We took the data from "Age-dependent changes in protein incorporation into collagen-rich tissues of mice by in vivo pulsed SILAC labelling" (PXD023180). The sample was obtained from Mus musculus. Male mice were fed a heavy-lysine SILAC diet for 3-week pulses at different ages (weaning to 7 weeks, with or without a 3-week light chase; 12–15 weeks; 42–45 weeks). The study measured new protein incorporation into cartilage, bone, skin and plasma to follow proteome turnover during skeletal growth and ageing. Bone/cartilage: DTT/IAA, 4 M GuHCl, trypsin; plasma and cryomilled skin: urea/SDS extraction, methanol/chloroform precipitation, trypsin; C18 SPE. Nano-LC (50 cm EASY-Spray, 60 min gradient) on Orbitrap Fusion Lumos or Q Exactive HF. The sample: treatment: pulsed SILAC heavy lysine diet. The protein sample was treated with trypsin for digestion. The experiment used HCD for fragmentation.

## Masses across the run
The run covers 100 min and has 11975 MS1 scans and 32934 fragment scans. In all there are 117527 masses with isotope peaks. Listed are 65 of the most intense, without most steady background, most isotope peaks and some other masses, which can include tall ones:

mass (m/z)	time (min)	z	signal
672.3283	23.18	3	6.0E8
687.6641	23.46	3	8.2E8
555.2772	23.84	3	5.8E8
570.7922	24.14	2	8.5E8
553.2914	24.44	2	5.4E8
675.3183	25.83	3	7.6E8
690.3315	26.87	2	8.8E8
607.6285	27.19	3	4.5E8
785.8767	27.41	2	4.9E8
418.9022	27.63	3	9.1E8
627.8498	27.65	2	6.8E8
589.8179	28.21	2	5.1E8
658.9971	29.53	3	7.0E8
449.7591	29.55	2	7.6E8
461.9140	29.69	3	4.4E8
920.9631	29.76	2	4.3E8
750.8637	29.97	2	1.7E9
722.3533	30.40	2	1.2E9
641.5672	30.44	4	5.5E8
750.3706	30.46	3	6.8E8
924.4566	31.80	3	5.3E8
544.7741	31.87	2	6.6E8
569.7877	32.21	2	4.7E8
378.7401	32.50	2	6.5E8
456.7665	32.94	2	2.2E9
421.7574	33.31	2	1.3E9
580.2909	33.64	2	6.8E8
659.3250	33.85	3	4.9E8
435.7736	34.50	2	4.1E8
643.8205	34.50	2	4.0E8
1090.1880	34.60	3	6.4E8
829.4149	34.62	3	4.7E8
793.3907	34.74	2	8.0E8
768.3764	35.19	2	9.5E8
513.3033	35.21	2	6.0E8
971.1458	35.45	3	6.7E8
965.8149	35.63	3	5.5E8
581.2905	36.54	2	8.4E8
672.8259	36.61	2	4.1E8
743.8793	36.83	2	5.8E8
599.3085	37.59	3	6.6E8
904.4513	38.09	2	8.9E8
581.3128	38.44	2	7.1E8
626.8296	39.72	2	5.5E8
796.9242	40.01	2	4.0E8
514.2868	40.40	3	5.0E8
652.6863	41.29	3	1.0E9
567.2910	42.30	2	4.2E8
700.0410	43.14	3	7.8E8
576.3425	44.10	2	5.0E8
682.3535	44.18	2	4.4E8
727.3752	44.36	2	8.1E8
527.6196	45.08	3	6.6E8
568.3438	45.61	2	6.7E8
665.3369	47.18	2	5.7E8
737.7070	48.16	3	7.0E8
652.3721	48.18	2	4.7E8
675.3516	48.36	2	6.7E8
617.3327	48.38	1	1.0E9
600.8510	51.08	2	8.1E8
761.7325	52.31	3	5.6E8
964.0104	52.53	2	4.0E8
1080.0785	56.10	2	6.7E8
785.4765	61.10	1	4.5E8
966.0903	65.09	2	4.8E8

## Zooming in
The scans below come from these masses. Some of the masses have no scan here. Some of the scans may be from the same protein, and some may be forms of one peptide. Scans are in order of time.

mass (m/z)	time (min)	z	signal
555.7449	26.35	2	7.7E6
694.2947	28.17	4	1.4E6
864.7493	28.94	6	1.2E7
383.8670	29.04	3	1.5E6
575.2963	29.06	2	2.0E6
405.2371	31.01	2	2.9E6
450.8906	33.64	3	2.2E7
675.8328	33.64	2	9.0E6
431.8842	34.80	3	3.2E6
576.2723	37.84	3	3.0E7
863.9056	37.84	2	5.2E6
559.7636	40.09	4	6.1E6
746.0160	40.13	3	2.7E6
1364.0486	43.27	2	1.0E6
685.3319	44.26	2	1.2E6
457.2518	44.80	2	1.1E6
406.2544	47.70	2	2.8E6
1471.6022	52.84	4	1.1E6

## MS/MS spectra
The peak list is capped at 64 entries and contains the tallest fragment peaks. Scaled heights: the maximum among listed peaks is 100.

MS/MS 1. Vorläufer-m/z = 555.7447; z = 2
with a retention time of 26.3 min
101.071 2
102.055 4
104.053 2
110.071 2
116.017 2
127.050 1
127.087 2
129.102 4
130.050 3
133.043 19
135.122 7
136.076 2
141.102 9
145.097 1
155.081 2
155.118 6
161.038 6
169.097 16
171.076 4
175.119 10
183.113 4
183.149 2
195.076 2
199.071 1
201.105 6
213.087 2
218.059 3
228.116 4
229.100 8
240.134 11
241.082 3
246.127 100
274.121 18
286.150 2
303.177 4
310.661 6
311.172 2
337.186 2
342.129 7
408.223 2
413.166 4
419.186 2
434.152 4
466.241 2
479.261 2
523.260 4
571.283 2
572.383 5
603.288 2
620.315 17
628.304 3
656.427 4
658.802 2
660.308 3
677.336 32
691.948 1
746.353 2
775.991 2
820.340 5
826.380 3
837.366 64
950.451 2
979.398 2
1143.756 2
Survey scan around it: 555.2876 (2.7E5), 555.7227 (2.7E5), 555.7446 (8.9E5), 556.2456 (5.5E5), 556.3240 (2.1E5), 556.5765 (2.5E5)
Proposed peptide: C(+57.02)IC(+57.02)GPGYQR
Confidence: near certain, 99%
Peak labels: [(246.127, "a2"), (837.366, "y7"), (677.336, "y6"), (133.043, "a1"), (274.121, "b2"), (620.315, "y5"), (175.119, "y1"), (310.661, "y5++"), (820.340, "y7-NH3"), (434.152, "b3"), (303.177, "y2"), (523.260, "y4"), (660.308, "y6-NH3"), (218.059, "C(+57.02)G internal"), (155.081, "GP internal"), (603.288, "y5-NH3"), (127.087, "GP-CO internal"), (466.241, "y3"), (950.451, "y8"), (101.071, "immonium Q"), (419.186, "y7++"), (286.150, "y2-NH3"), (136.076, "immonium Y")]

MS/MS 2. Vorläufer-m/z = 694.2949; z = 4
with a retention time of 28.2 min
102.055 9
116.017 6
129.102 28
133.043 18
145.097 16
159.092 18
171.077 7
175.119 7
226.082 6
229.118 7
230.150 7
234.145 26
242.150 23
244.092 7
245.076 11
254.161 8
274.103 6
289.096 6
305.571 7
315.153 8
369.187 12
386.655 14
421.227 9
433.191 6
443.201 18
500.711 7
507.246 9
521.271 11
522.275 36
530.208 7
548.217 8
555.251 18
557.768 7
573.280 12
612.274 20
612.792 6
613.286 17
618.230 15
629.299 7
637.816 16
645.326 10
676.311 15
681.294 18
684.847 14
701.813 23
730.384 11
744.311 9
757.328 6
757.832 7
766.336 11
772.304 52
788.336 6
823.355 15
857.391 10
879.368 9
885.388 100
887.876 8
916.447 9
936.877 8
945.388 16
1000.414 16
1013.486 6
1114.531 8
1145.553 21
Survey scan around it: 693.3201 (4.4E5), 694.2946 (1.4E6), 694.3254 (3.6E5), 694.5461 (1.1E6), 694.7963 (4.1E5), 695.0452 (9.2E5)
Proposed peptide: RPDGEGC(+57.02)IDENEC(+57.02)QTKPGIC(+57.02)EN(-17.03)GR
Confidence: likely, 70%
Peak labels: [(885.388, "b8"), (772.304, "b7"), (701.813, "y12++"), (612.274, "b6"), (443.201, "b8++"), (555.251, "b5"), (133.043, "immonium C(cam)"), (613.286, "y11-NH3++"), (1000.414, "b9"), (945.388, "b16++"), (823.355, "y14++"), (618.230, "y5"), (386.655, "b7++"), (369.187, "b3"), (245.076, "DE internal"), (766.336, "y13++"), (857.391, "a8"), (102.055, "immonium E"), (507.246, "y9++"), (879.368, "y15-NH3++"), (744.311, "a7"), (887.876, "y15++"), (254.161, "b2"), (1114.531, "y10"), (936.877, "b16-NH3++"), (557.768, "y10++"), (229.118, "ID internal"), (244.092, "EN internal"), (230.150, "TK internal"), (175.119, "y1"), (500.711, "b9++"), (757.832, "y13-H2O++ M+1"), (757.328, "y13-H2O++"), (788.336, "y7"), (289.096, "C(+57.02)Q internal"), (612.792, "y11-H2O++"), (1013.486, "y9"), (226.082, "EN-H2O internal")]

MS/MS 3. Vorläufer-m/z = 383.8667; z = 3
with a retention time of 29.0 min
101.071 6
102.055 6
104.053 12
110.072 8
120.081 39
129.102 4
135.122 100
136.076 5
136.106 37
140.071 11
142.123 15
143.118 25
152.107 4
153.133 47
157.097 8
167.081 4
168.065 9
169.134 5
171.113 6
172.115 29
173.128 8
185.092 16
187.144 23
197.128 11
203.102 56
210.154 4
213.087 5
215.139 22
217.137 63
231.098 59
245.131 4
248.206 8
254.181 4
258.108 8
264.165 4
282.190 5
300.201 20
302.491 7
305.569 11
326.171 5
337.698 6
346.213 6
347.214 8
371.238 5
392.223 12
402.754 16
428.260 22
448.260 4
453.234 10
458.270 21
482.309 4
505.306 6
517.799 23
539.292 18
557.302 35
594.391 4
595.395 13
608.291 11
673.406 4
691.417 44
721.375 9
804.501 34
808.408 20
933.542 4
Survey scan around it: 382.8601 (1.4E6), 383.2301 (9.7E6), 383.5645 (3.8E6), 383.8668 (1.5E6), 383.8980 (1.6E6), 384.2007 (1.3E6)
Proposed peptide: MIPSLC(+57.02)THGK(+6.02)
Confidence: near certain, 99%
Peak labels: [(135.122, "y1-H2O"), (217.137, "a2"), (153.133, "y1"), (136.106, "y1-NH3"), (808.408, "y7"), (104.053, "immonium M"), (608.291, "y5"), (453.234, "y8++"), (721.375, "y6"), (347.214, "y3"), (110.072, "immonium H"), (302.491, "y8+++"), (245.131, "b2"), (210.154, "y2"), (448.260, "y4")]

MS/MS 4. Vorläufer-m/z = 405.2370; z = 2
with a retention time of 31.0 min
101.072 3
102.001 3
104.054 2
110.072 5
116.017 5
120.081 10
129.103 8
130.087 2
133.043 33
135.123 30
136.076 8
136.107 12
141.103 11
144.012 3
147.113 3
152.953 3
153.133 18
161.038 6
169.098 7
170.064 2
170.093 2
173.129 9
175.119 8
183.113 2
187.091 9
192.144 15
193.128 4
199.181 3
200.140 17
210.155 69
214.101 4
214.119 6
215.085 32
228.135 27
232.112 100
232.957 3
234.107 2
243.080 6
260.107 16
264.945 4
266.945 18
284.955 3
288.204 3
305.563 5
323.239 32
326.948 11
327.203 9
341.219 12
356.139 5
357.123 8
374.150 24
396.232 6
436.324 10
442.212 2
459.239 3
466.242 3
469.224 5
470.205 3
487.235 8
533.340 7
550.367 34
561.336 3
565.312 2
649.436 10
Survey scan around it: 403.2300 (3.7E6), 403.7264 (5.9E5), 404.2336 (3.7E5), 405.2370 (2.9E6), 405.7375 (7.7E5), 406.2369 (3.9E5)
Proposed peptide: C(+57.02)VNLIGK(+6.02)
Confidence: near certain, 99%
Peak labels: [(232.112, "a2"), (210.155, "y2"), (550.367, "y5"), (133.043, "a1"), (323.239, "y3"), (135.123, "y1-H2O"), (228.135, "NL internal"), (374.150, "b3"), (153.133, "y1"), (200.140, "NL-CO internal"), (260.107, "b2"), (192.144, "y2-H2O"), (341.219, "NLI internal"), (136.107, "y1-NH3"), (436.324, "y4"), (649.436, "y6"), (327.203, "VNL internal"), (357.123, "b3-NH3"), (487.235, "b4"), (533.340, "y5-NH3"), (214.119, "VN internal"), (396.232, "precursor-H2O++"), (469.224, "b4-H2O"), (356.139, "b3-H2O"), (193.128, "y2-NH3"), (459.239, "a4"), (470.205, "b4-NH3")]

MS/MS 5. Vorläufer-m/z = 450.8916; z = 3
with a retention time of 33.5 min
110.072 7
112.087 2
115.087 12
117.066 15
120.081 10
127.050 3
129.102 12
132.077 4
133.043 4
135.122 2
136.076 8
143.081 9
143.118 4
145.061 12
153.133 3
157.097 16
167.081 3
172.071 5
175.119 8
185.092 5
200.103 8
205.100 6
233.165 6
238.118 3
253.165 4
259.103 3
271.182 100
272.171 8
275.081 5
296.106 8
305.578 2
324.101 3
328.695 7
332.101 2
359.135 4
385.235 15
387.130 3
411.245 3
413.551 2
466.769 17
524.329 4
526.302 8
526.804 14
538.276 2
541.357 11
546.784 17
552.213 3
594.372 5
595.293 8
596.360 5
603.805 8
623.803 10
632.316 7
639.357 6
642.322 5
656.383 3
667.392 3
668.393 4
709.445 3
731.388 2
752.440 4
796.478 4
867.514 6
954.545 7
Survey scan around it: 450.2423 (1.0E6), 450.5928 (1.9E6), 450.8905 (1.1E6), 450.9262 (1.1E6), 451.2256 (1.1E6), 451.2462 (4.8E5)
Proposed peptide: SGNC(+57.02)YLDIRPR
Confidence: near certain, 99%
Peak labels: [(271.182, "y4++"), (466.769, "y7++"), (546.784, "y8++"), (385.235, "y6++"), (117.066, "a2"), (145.061, "b2"), (541.357, "y4"), (623.803, "y10-NH3++"), (296.106, "C(+57.02)Y-CO internal"), (136.076, "immonium Y"), (603.805, "y9++"), (595.293, "y9-NH3++"), (175.119, "y1"), (272.171, "y2"), (632.316, "y10++"), (328.695, "y5++"), (639.357, "y5-NH3"), (275.081, "NC(+57.02) internal"), (172.071, "GN internal"), (524.329, "y4-NH3"), (133.043, "immonium C(cam)"), (752.440, "y6-NH3"), (324.101, "C(+57.02)Y internal"), (656.383, "y5"), (411.245, "y3-NH3"), (259.103, "b3"), (552.213, "C(+57.02)YLD internal"), (127.050, "b2-H2O"), (538.276, "y8-NH3++"), (332.101, "GNC(+57.02) internal"), (112.087, "immonium R-NH3")]

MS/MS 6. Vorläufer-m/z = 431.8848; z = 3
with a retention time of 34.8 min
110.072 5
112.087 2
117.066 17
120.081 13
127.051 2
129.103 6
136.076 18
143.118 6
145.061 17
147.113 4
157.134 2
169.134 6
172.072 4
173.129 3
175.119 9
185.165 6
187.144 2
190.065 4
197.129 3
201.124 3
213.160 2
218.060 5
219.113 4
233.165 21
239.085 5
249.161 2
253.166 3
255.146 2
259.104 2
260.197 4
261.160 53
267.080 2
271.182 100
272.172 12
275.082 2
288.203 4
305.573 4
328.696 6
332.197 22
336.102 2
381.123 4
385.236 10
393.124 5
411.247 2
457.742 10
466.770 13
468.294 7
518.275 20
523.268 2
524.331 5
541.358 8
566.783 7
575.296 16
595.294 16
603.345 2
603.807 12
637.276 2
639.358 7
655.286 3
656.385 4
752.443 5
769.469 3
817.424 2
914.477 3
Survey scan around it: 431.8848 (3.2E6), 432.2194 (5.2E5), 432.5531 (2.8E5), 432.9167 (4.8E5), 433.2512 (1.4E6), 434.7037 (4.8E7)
Compared with scan 5, this peptide measures about 57.02 Da lighter. The peaks in common include scan 5's y1, y2, y4, y4++, y5, y5++, y6++ and y7++. Moved by the same mass, divided by the ion's charge: scan 5's y8++ to 518.275, y9++ to 575.296, y10++ to 603.807.
Proposed peptide: SGNCYLDIRPR
Confidence: near certain, 99%
Peak labels: [(271.182, "y4++"), (518.275, "y8++"), (136.076, "immonium Y"), (145.061, "b2"), (117.066, "a2"), (595.294, "y10-NH3++"), (575.296, "y9++"), (466.770, "y7++"), (272.172, "y2"), (603.807, "y10++"), (385.236, "y6++"), (175.119, "y1"), (541.358, "y4"), (639.358, "y5-NH3"), (566.783, "y9-NH3++"), (328.696, "y5++"), (239.085, "CY-CO internal"), (524.331, "y4-NH3"), (752.443, "y6-NH3"), (218.060, "NC internal"), (656.385, "y5"), (190.065, "NC-CO internal"), (172.072, "GN internal"), (381.123, "NCY internal"), (769.469, "y6"), (127.051, "b2-H2O"), (267.080, "CY internal"), (411.247, "y3-NH3"), (275.082, "GNC internal"), (112.087, "immonium R-NH3"), (255.146, "y2-NH3"), (259.104, "b3")]

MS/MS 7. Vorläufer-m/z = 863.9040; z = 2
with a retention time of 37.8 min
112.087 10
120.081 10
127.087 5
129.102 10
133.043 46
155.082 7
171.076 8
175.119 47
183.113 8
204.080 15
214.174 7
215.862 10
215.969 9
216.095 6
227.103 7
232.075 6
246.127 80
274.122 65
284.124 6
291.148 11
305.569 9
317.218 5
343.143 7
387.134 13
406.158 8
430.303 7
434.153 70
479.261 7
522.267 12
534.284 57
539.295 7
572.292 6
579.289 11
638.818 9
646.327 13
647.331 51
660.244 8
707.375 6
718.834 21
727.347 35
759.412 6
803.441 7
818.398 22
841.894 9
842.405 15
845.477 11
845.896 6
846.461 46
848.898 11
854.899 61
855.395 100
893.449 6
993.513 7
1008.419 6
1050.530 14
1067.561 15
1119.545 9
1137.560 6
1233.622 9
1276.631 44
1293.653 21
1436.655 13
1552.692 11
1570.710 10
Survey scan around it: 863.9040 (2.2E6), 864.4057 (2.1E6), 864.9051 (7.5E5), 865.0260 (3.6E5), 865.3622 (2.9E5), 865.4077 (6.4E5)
Proposed peptide: C(+57.02)LC(+57.02)PEGFSLSSTGRR
Confidence: very likely, 90%
Peak labels: [(855.395, "precursor-NH3++"), (246.127, "a2"), (434.153, "b3"), (274.122, "b2"), (854.899, "precursor-H2O++"), (534.284, "y10++"), (647.331, "y12++"), (175.119, "y1"), (133.043, "a1"), (1276.631, "y12-NH3"), (727.347, "y13++"), (1293.653, "y12"), (718.834, "y13-NH3++"), (1067.561, "y10"), (1050.530, "y10-NH3"), (1436.655, "y13-NH3"), (646.327, "y6-NH3"), (387.134, "C(+57.02)PE internal"), (1552.692, "b14"), (120.081, "immonium F"), (112.087, "immonium R-NH3"), (638.818, "y12-NH3++"), (406.158, "a3"), (660.244, "b5"), (993.513, "y9-NH3"), (227.103, "PE internal"), (284.124, "PEG internal"), (759.412, "y7-NH3")]

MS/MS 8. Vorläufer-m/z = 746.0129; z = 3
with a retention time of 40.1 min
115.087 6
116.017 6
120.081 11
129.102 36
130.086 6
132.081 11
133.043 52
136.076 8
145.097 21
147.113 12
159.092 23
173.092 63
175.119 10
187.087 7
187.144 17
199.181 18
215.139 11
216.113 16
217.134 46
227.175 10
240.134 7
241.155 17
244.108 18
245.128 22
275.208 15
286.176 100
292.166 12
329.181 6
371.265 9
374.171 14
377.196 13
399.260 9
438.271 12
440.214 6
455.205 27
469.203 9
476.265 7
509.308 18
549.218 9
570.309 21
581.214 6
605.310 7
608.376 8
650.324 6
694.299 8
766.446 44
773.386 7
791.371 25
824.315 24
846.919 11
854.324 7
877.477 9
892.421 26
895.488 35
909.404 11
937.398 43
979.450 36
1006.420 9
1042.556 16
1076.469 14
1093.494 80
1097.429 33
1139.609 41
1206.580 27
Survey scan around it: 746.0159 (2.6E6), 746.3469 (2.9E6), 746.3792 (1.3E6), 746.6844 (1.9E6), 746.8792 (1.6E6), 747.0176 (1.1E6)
Proposed peptide: GWGPHC(+57.02)EIC(+57.02)PFEGTVAYKK
Confidence: near certain, 99%
Peak labels: [(133.043, "immonium C(cam)"), (766.446, "y7"), (937.398, "b8"), (1139.609, "y10"), (129.102, "y1-H2O"), (895.488, "y8"), (1097.429, "b9"), (824.315, "b7"), (159.092, "immonium W"), (570.309, "y10++"), (509.308, "y4"), (244.108, "b2"), (1042.556, "y9"), (216.113, "a2"), (275.208, "y2"), (374.171, "PFE internal"), (147.113, "y1"), (438.271, "y3"), (909.404, "a8"), (120.081, "immonium F"), (469.203, "b8++"), (549.218, "b9++"), (877.477, "y8-H2O"), (136.076, "immonium Y"), (608.376, "y5"), (650.324, "y11++"), (130.086, "y1-NH3"), (329.181, "GTVA internal")]
Probably mixed in: TALINSTGEEVAMR, charge 2, m/z 746.38; its peaks: b2 173.092, y1 175.119, b3 286.176, y3 377.196, b4 399.260, y4 476.265, y5 605.310, y7 791.371, y8 892.421, y9 979.450, y10 1093.494, y11 1206.580

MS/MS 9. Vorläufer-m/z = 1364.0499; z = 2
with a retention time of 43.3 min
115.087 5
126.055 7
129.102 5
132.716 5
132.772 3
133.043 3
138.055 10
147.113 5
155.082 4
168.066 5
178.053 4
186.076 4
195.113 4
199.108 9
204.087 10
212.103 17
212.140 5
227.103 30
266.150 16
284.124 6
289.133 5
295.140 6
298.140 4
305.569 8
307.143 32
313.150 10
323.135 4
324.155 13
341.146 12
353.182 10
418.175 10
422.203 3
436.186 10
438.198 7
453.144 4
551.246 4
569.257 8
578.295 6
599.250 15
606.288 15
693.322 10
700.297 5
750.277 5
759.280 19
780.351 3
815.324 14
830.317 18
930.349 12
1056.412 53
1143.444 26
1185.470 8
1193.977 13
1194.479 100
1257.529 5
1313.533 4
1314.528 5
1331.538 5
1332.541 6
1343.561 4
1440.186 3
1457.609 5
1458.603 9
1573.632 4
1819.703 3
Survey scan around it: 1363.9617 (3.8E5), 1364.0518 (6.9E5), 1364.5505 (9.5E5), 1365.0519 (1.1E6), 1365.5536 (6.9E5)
Proposed peptide: GGPEPPASSEMDDNSLSPEAC(+57.02)YEC(+57.02)K
Confidence: near certain, 99%
Peak labels: [(1056.412, "y8"), (307.143, "y2"), (227.103, "PE internal"), (1143.444, "y9"), (759.280, "y5"), (830.317, "y6"), (212.103, "b3"), (266.150, "PPA internal"), (606.288, "b7"), (599.250, "y4"), (1193.977, "y21++"), (324.155, "PEP internal"), (341.146, "b4"), (418.175, "y3-H2O"), (436.186, "y3"), (693.322, "b8"), (353.182, "PPAS internal"), (313.150, "a4"), (199.108, "PE-CO internal"), (1185.470, "y21-NH3++"), (569.257, "PPASSE internal"), (438.198, "b5"), (284.124, "GPE internal"), (578.295, "a7"), (750.277, "PEAC(+57.02)YE internal"), (289.133, "y2-H2O"), (147.113, "y1"), (1457.609, "y12"), (129.102, "y1-H2O"), (1343.561, "y11"), (453.144, "C(+57.02)YE internal"), (155.082, "GP internal"), (323.135, "b4-H2O"), (298.140, "PEA internal"), (195.113, "PP internal"), (133.043, "immonium C(cam)"), (780.351, "b9")]

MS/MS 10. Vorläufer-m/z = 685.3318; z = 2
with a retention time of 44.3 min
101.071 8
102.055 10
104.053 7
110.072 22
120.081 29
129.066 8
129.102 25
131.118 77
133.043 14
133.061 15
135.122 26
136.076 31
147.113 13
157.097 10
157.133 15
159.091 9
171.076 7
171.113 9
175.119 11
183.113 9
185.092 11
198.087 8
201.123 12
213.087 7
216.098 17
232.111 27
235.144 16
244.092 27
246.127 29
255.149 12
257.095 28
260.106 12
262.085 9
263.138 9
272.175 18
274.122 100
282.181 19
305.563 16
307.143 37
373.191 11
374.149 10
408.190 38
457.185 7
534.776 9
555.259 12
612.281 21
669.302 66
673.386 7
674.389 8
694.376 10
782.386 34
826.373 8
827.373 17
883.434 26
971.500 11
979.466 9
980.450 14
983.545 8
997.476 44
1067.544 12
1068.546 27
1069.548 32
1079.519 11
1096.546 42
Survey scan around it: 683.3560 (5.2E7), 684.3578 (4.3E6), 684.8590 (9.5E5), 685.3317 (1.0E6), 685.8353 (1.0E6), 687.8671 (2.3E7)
Proposed peptide: LC(+57.02)VNTIGGFTC(+57.02)K
Confidence: likely, 75%
Lower-ranked matches: LC(+57.02)VNTLGGFTC(+57.02)K, long shot, 20%
The I/L forms fit the peaks equally well.
Peak labels (top candidate): [(274.122, "b2"), (669.302, "y6"), (997.476, "y9"), (1096.546, "y10"), (408.190, "y3"), (307.143, "y2"), (782.386, "y7"), (120.081, "immonium F"), (246.127, "a2"), (232.111, "C(+57.02)V-CO internal"), (883.434, "y8"), (129.102, "y1-H2O"), (612.281, "y5"), (216.098, "NT internal"), (133.043, "immonium C(cam)"), (980.450, "y9-NH3"), (147.113, "y1"), (260.106, "C(+57.02)V internal"), (555.259, "y4"), (1079.519, "y10-NH3"), (373.191, "b3"), (374.149, "C(+57.02)VN internal"), (979.466, "y9-H2O"), (171.113, "IG internal"), (262.085, "TC(+57.02) internal"), (198.087, "NT-H2O internal")]

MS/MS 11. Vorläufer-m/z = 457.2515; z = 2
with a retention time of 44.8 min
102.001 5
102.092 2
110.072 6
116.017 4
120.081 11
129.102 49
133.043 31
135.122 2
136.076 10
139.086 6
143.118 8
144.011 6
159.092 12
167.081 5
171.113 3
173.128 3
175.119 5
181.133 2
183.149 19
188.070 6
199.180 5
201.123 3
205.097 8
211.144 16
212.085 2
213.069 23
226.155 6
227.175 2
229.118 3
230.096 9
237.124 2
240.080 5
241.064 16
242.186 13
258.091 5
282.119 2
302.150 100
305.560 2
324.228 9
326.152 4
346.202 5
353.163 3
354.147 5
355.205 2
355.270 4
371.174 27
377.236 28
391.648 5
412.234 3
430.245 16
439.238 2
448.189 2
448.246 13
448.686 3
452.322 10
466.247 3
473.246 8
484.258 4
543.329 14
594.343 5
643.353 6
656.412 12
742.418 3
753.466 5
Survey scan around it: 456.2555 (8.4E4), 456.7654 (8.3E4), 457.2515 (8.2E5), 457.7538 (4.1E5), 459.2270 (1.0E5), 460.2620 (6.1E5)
Proposed peptide: PLC(+57.02)LSPAR
Confidence: toss-up, 45%
Peak labels: [(133.043, "immonium C(cam)"), (371.174, "b3"), (183.149, "a2"), (430.245, "y4"), (211.144, "b2"), (543.329, "y5"), (448.246, "precursor-H2O++"), (175.119, "y1"), (484.258, "b4"), (353.163, "b3-H2O"), (412.234, "y4-H2O"), (466.247, "b4-H2O")]

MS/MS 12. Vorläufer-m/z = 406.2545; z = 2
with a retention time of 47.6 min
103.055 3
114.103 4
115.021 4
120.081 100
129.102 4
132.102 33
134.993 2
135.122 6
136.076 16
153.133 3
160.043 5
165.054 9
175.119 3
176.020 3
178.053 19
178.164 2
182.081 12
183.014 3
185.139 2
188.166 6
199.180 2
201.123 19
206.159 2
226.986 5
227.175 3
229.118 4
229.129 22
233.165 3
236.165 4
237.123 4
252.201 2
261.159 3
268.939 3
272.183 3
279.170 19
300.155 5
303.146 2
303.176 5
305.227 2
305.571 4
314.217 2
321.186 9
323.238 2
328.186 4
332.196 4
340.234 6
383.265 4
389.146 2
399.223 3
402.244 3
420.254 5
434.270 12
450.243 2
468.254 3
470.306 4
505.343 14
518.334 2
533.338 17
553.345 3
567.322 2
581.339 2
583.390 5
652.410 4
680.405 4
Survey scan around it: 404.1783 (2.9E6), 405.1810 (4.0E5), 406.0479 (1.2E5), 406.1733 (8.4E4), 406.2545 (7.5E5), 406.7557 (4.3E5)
Proposed peptide: DIIFAVK(+6.02)
Confidence: likely, 75%
Peak labels: [(120.081, "immonium F"), (201.123, "a2"), (135.122, "y1-H2O"), (583.390, "y5"), (332.196, "IFA internal"), (470.306, "y4"), (229.118, "b2"), (153.133, "y1"), (323.238, "y3"), (305.227, "y3-H2O"), (252.201, "y2")]

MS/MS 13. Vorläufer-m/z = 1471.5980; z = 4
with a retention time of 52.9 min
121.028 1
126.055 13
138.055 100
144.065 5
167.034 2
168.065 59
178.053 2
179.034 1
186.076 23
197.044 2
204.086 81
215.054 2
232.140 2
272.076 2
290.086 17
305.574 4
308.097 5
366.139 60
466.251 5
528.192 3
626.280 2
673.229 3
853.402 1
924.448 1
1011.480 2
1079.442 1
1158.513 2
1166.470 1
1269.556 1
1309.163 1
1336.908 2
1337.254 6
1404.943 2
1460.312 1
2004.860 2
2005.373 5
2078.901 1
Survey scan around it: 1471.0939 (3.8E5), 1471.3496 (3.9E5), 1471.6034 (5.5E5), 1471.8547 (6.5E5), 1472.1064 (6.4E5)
Proposed peptide: no peptide assigned

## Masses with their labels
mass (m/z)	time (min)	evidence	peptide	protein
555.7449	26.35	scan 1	C(+57.02)IC(+57.02)GPGYQR	Fbn1
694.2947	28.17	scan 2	RPDGEGC(+57.02)IDENEC(+57.02)QTKPGIC(+57.02)EN(-17.03)GR (uncertain)	Fbn1, if the peptide is right
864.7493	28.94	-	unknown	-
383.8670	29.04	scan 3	MIPSLC(+57.02)THGK(+6.02)	Fbn1
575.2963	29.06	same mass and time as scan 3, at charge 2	MIPSLC(+57.02)THGK(+6.02)	Fbn1
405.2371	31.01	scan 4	C(+57.02)VNLIGK(+6.02)	Fbn1
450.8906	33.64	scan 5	SGNC(+57.02)YLDIRPR	Fbn1
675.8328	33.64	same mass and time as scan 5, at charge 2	SGNC(+57.02)YLDIRPR	Fbn1
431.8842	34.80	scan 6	SGNCYLDIRPR	Fbn1
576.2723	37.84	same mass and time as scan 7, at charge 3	C(+57.02)LC(+57.02)PEGFSLSSTGRR	Fbn1
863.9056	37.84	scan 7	C(+57.02)LC(+57.02)PEGFSLSSTGRR	Fbn1
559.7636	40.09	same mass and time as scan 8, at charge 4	GWGPHC(+57.02)EIC(+57.02)PFEGTVAYKK	Fbn1
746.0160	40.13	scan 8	GWGPHC(+57.02)EIC(+57.02)PFEGTVAYKK	Fbn1
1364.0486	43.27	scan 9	GGPEPPASSEMDDNSLSPEAC(+57.02)YEC(+57.02)K	Fbn1
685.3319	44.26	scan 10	LC(+57.02)VNTIGGFTC(+57.02)K (I or L uncertain)	Fbn1 (or a close relative)
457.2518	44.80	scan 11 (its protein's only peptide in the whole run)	PLC(+57.02)LSPAR (only a guess)	Ets transcription factor Spi-B (O35905), if the peptide is right (rests on one peptide)
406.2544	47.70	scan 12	DIIFAVK(+6.02) (uncertain)	Pdhb, if the peptide is right
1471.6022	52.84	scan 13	unknown	-

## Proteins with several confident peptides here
- Scans 1, 3, 4, 5, 6, 7, 8, 9 and 10: 8 peptides of Fibrillin-1 (Fbn1, Q61554). These scans cover residues 1036-1045, 1173-1179, 1533-1543, 2040-2054, 2276-2284, 2372-2390, 2501-2512 and 2697-2721 of its 2873 residues. 1 of the peptides could also come from a close relative. Scan 2 may belong here too.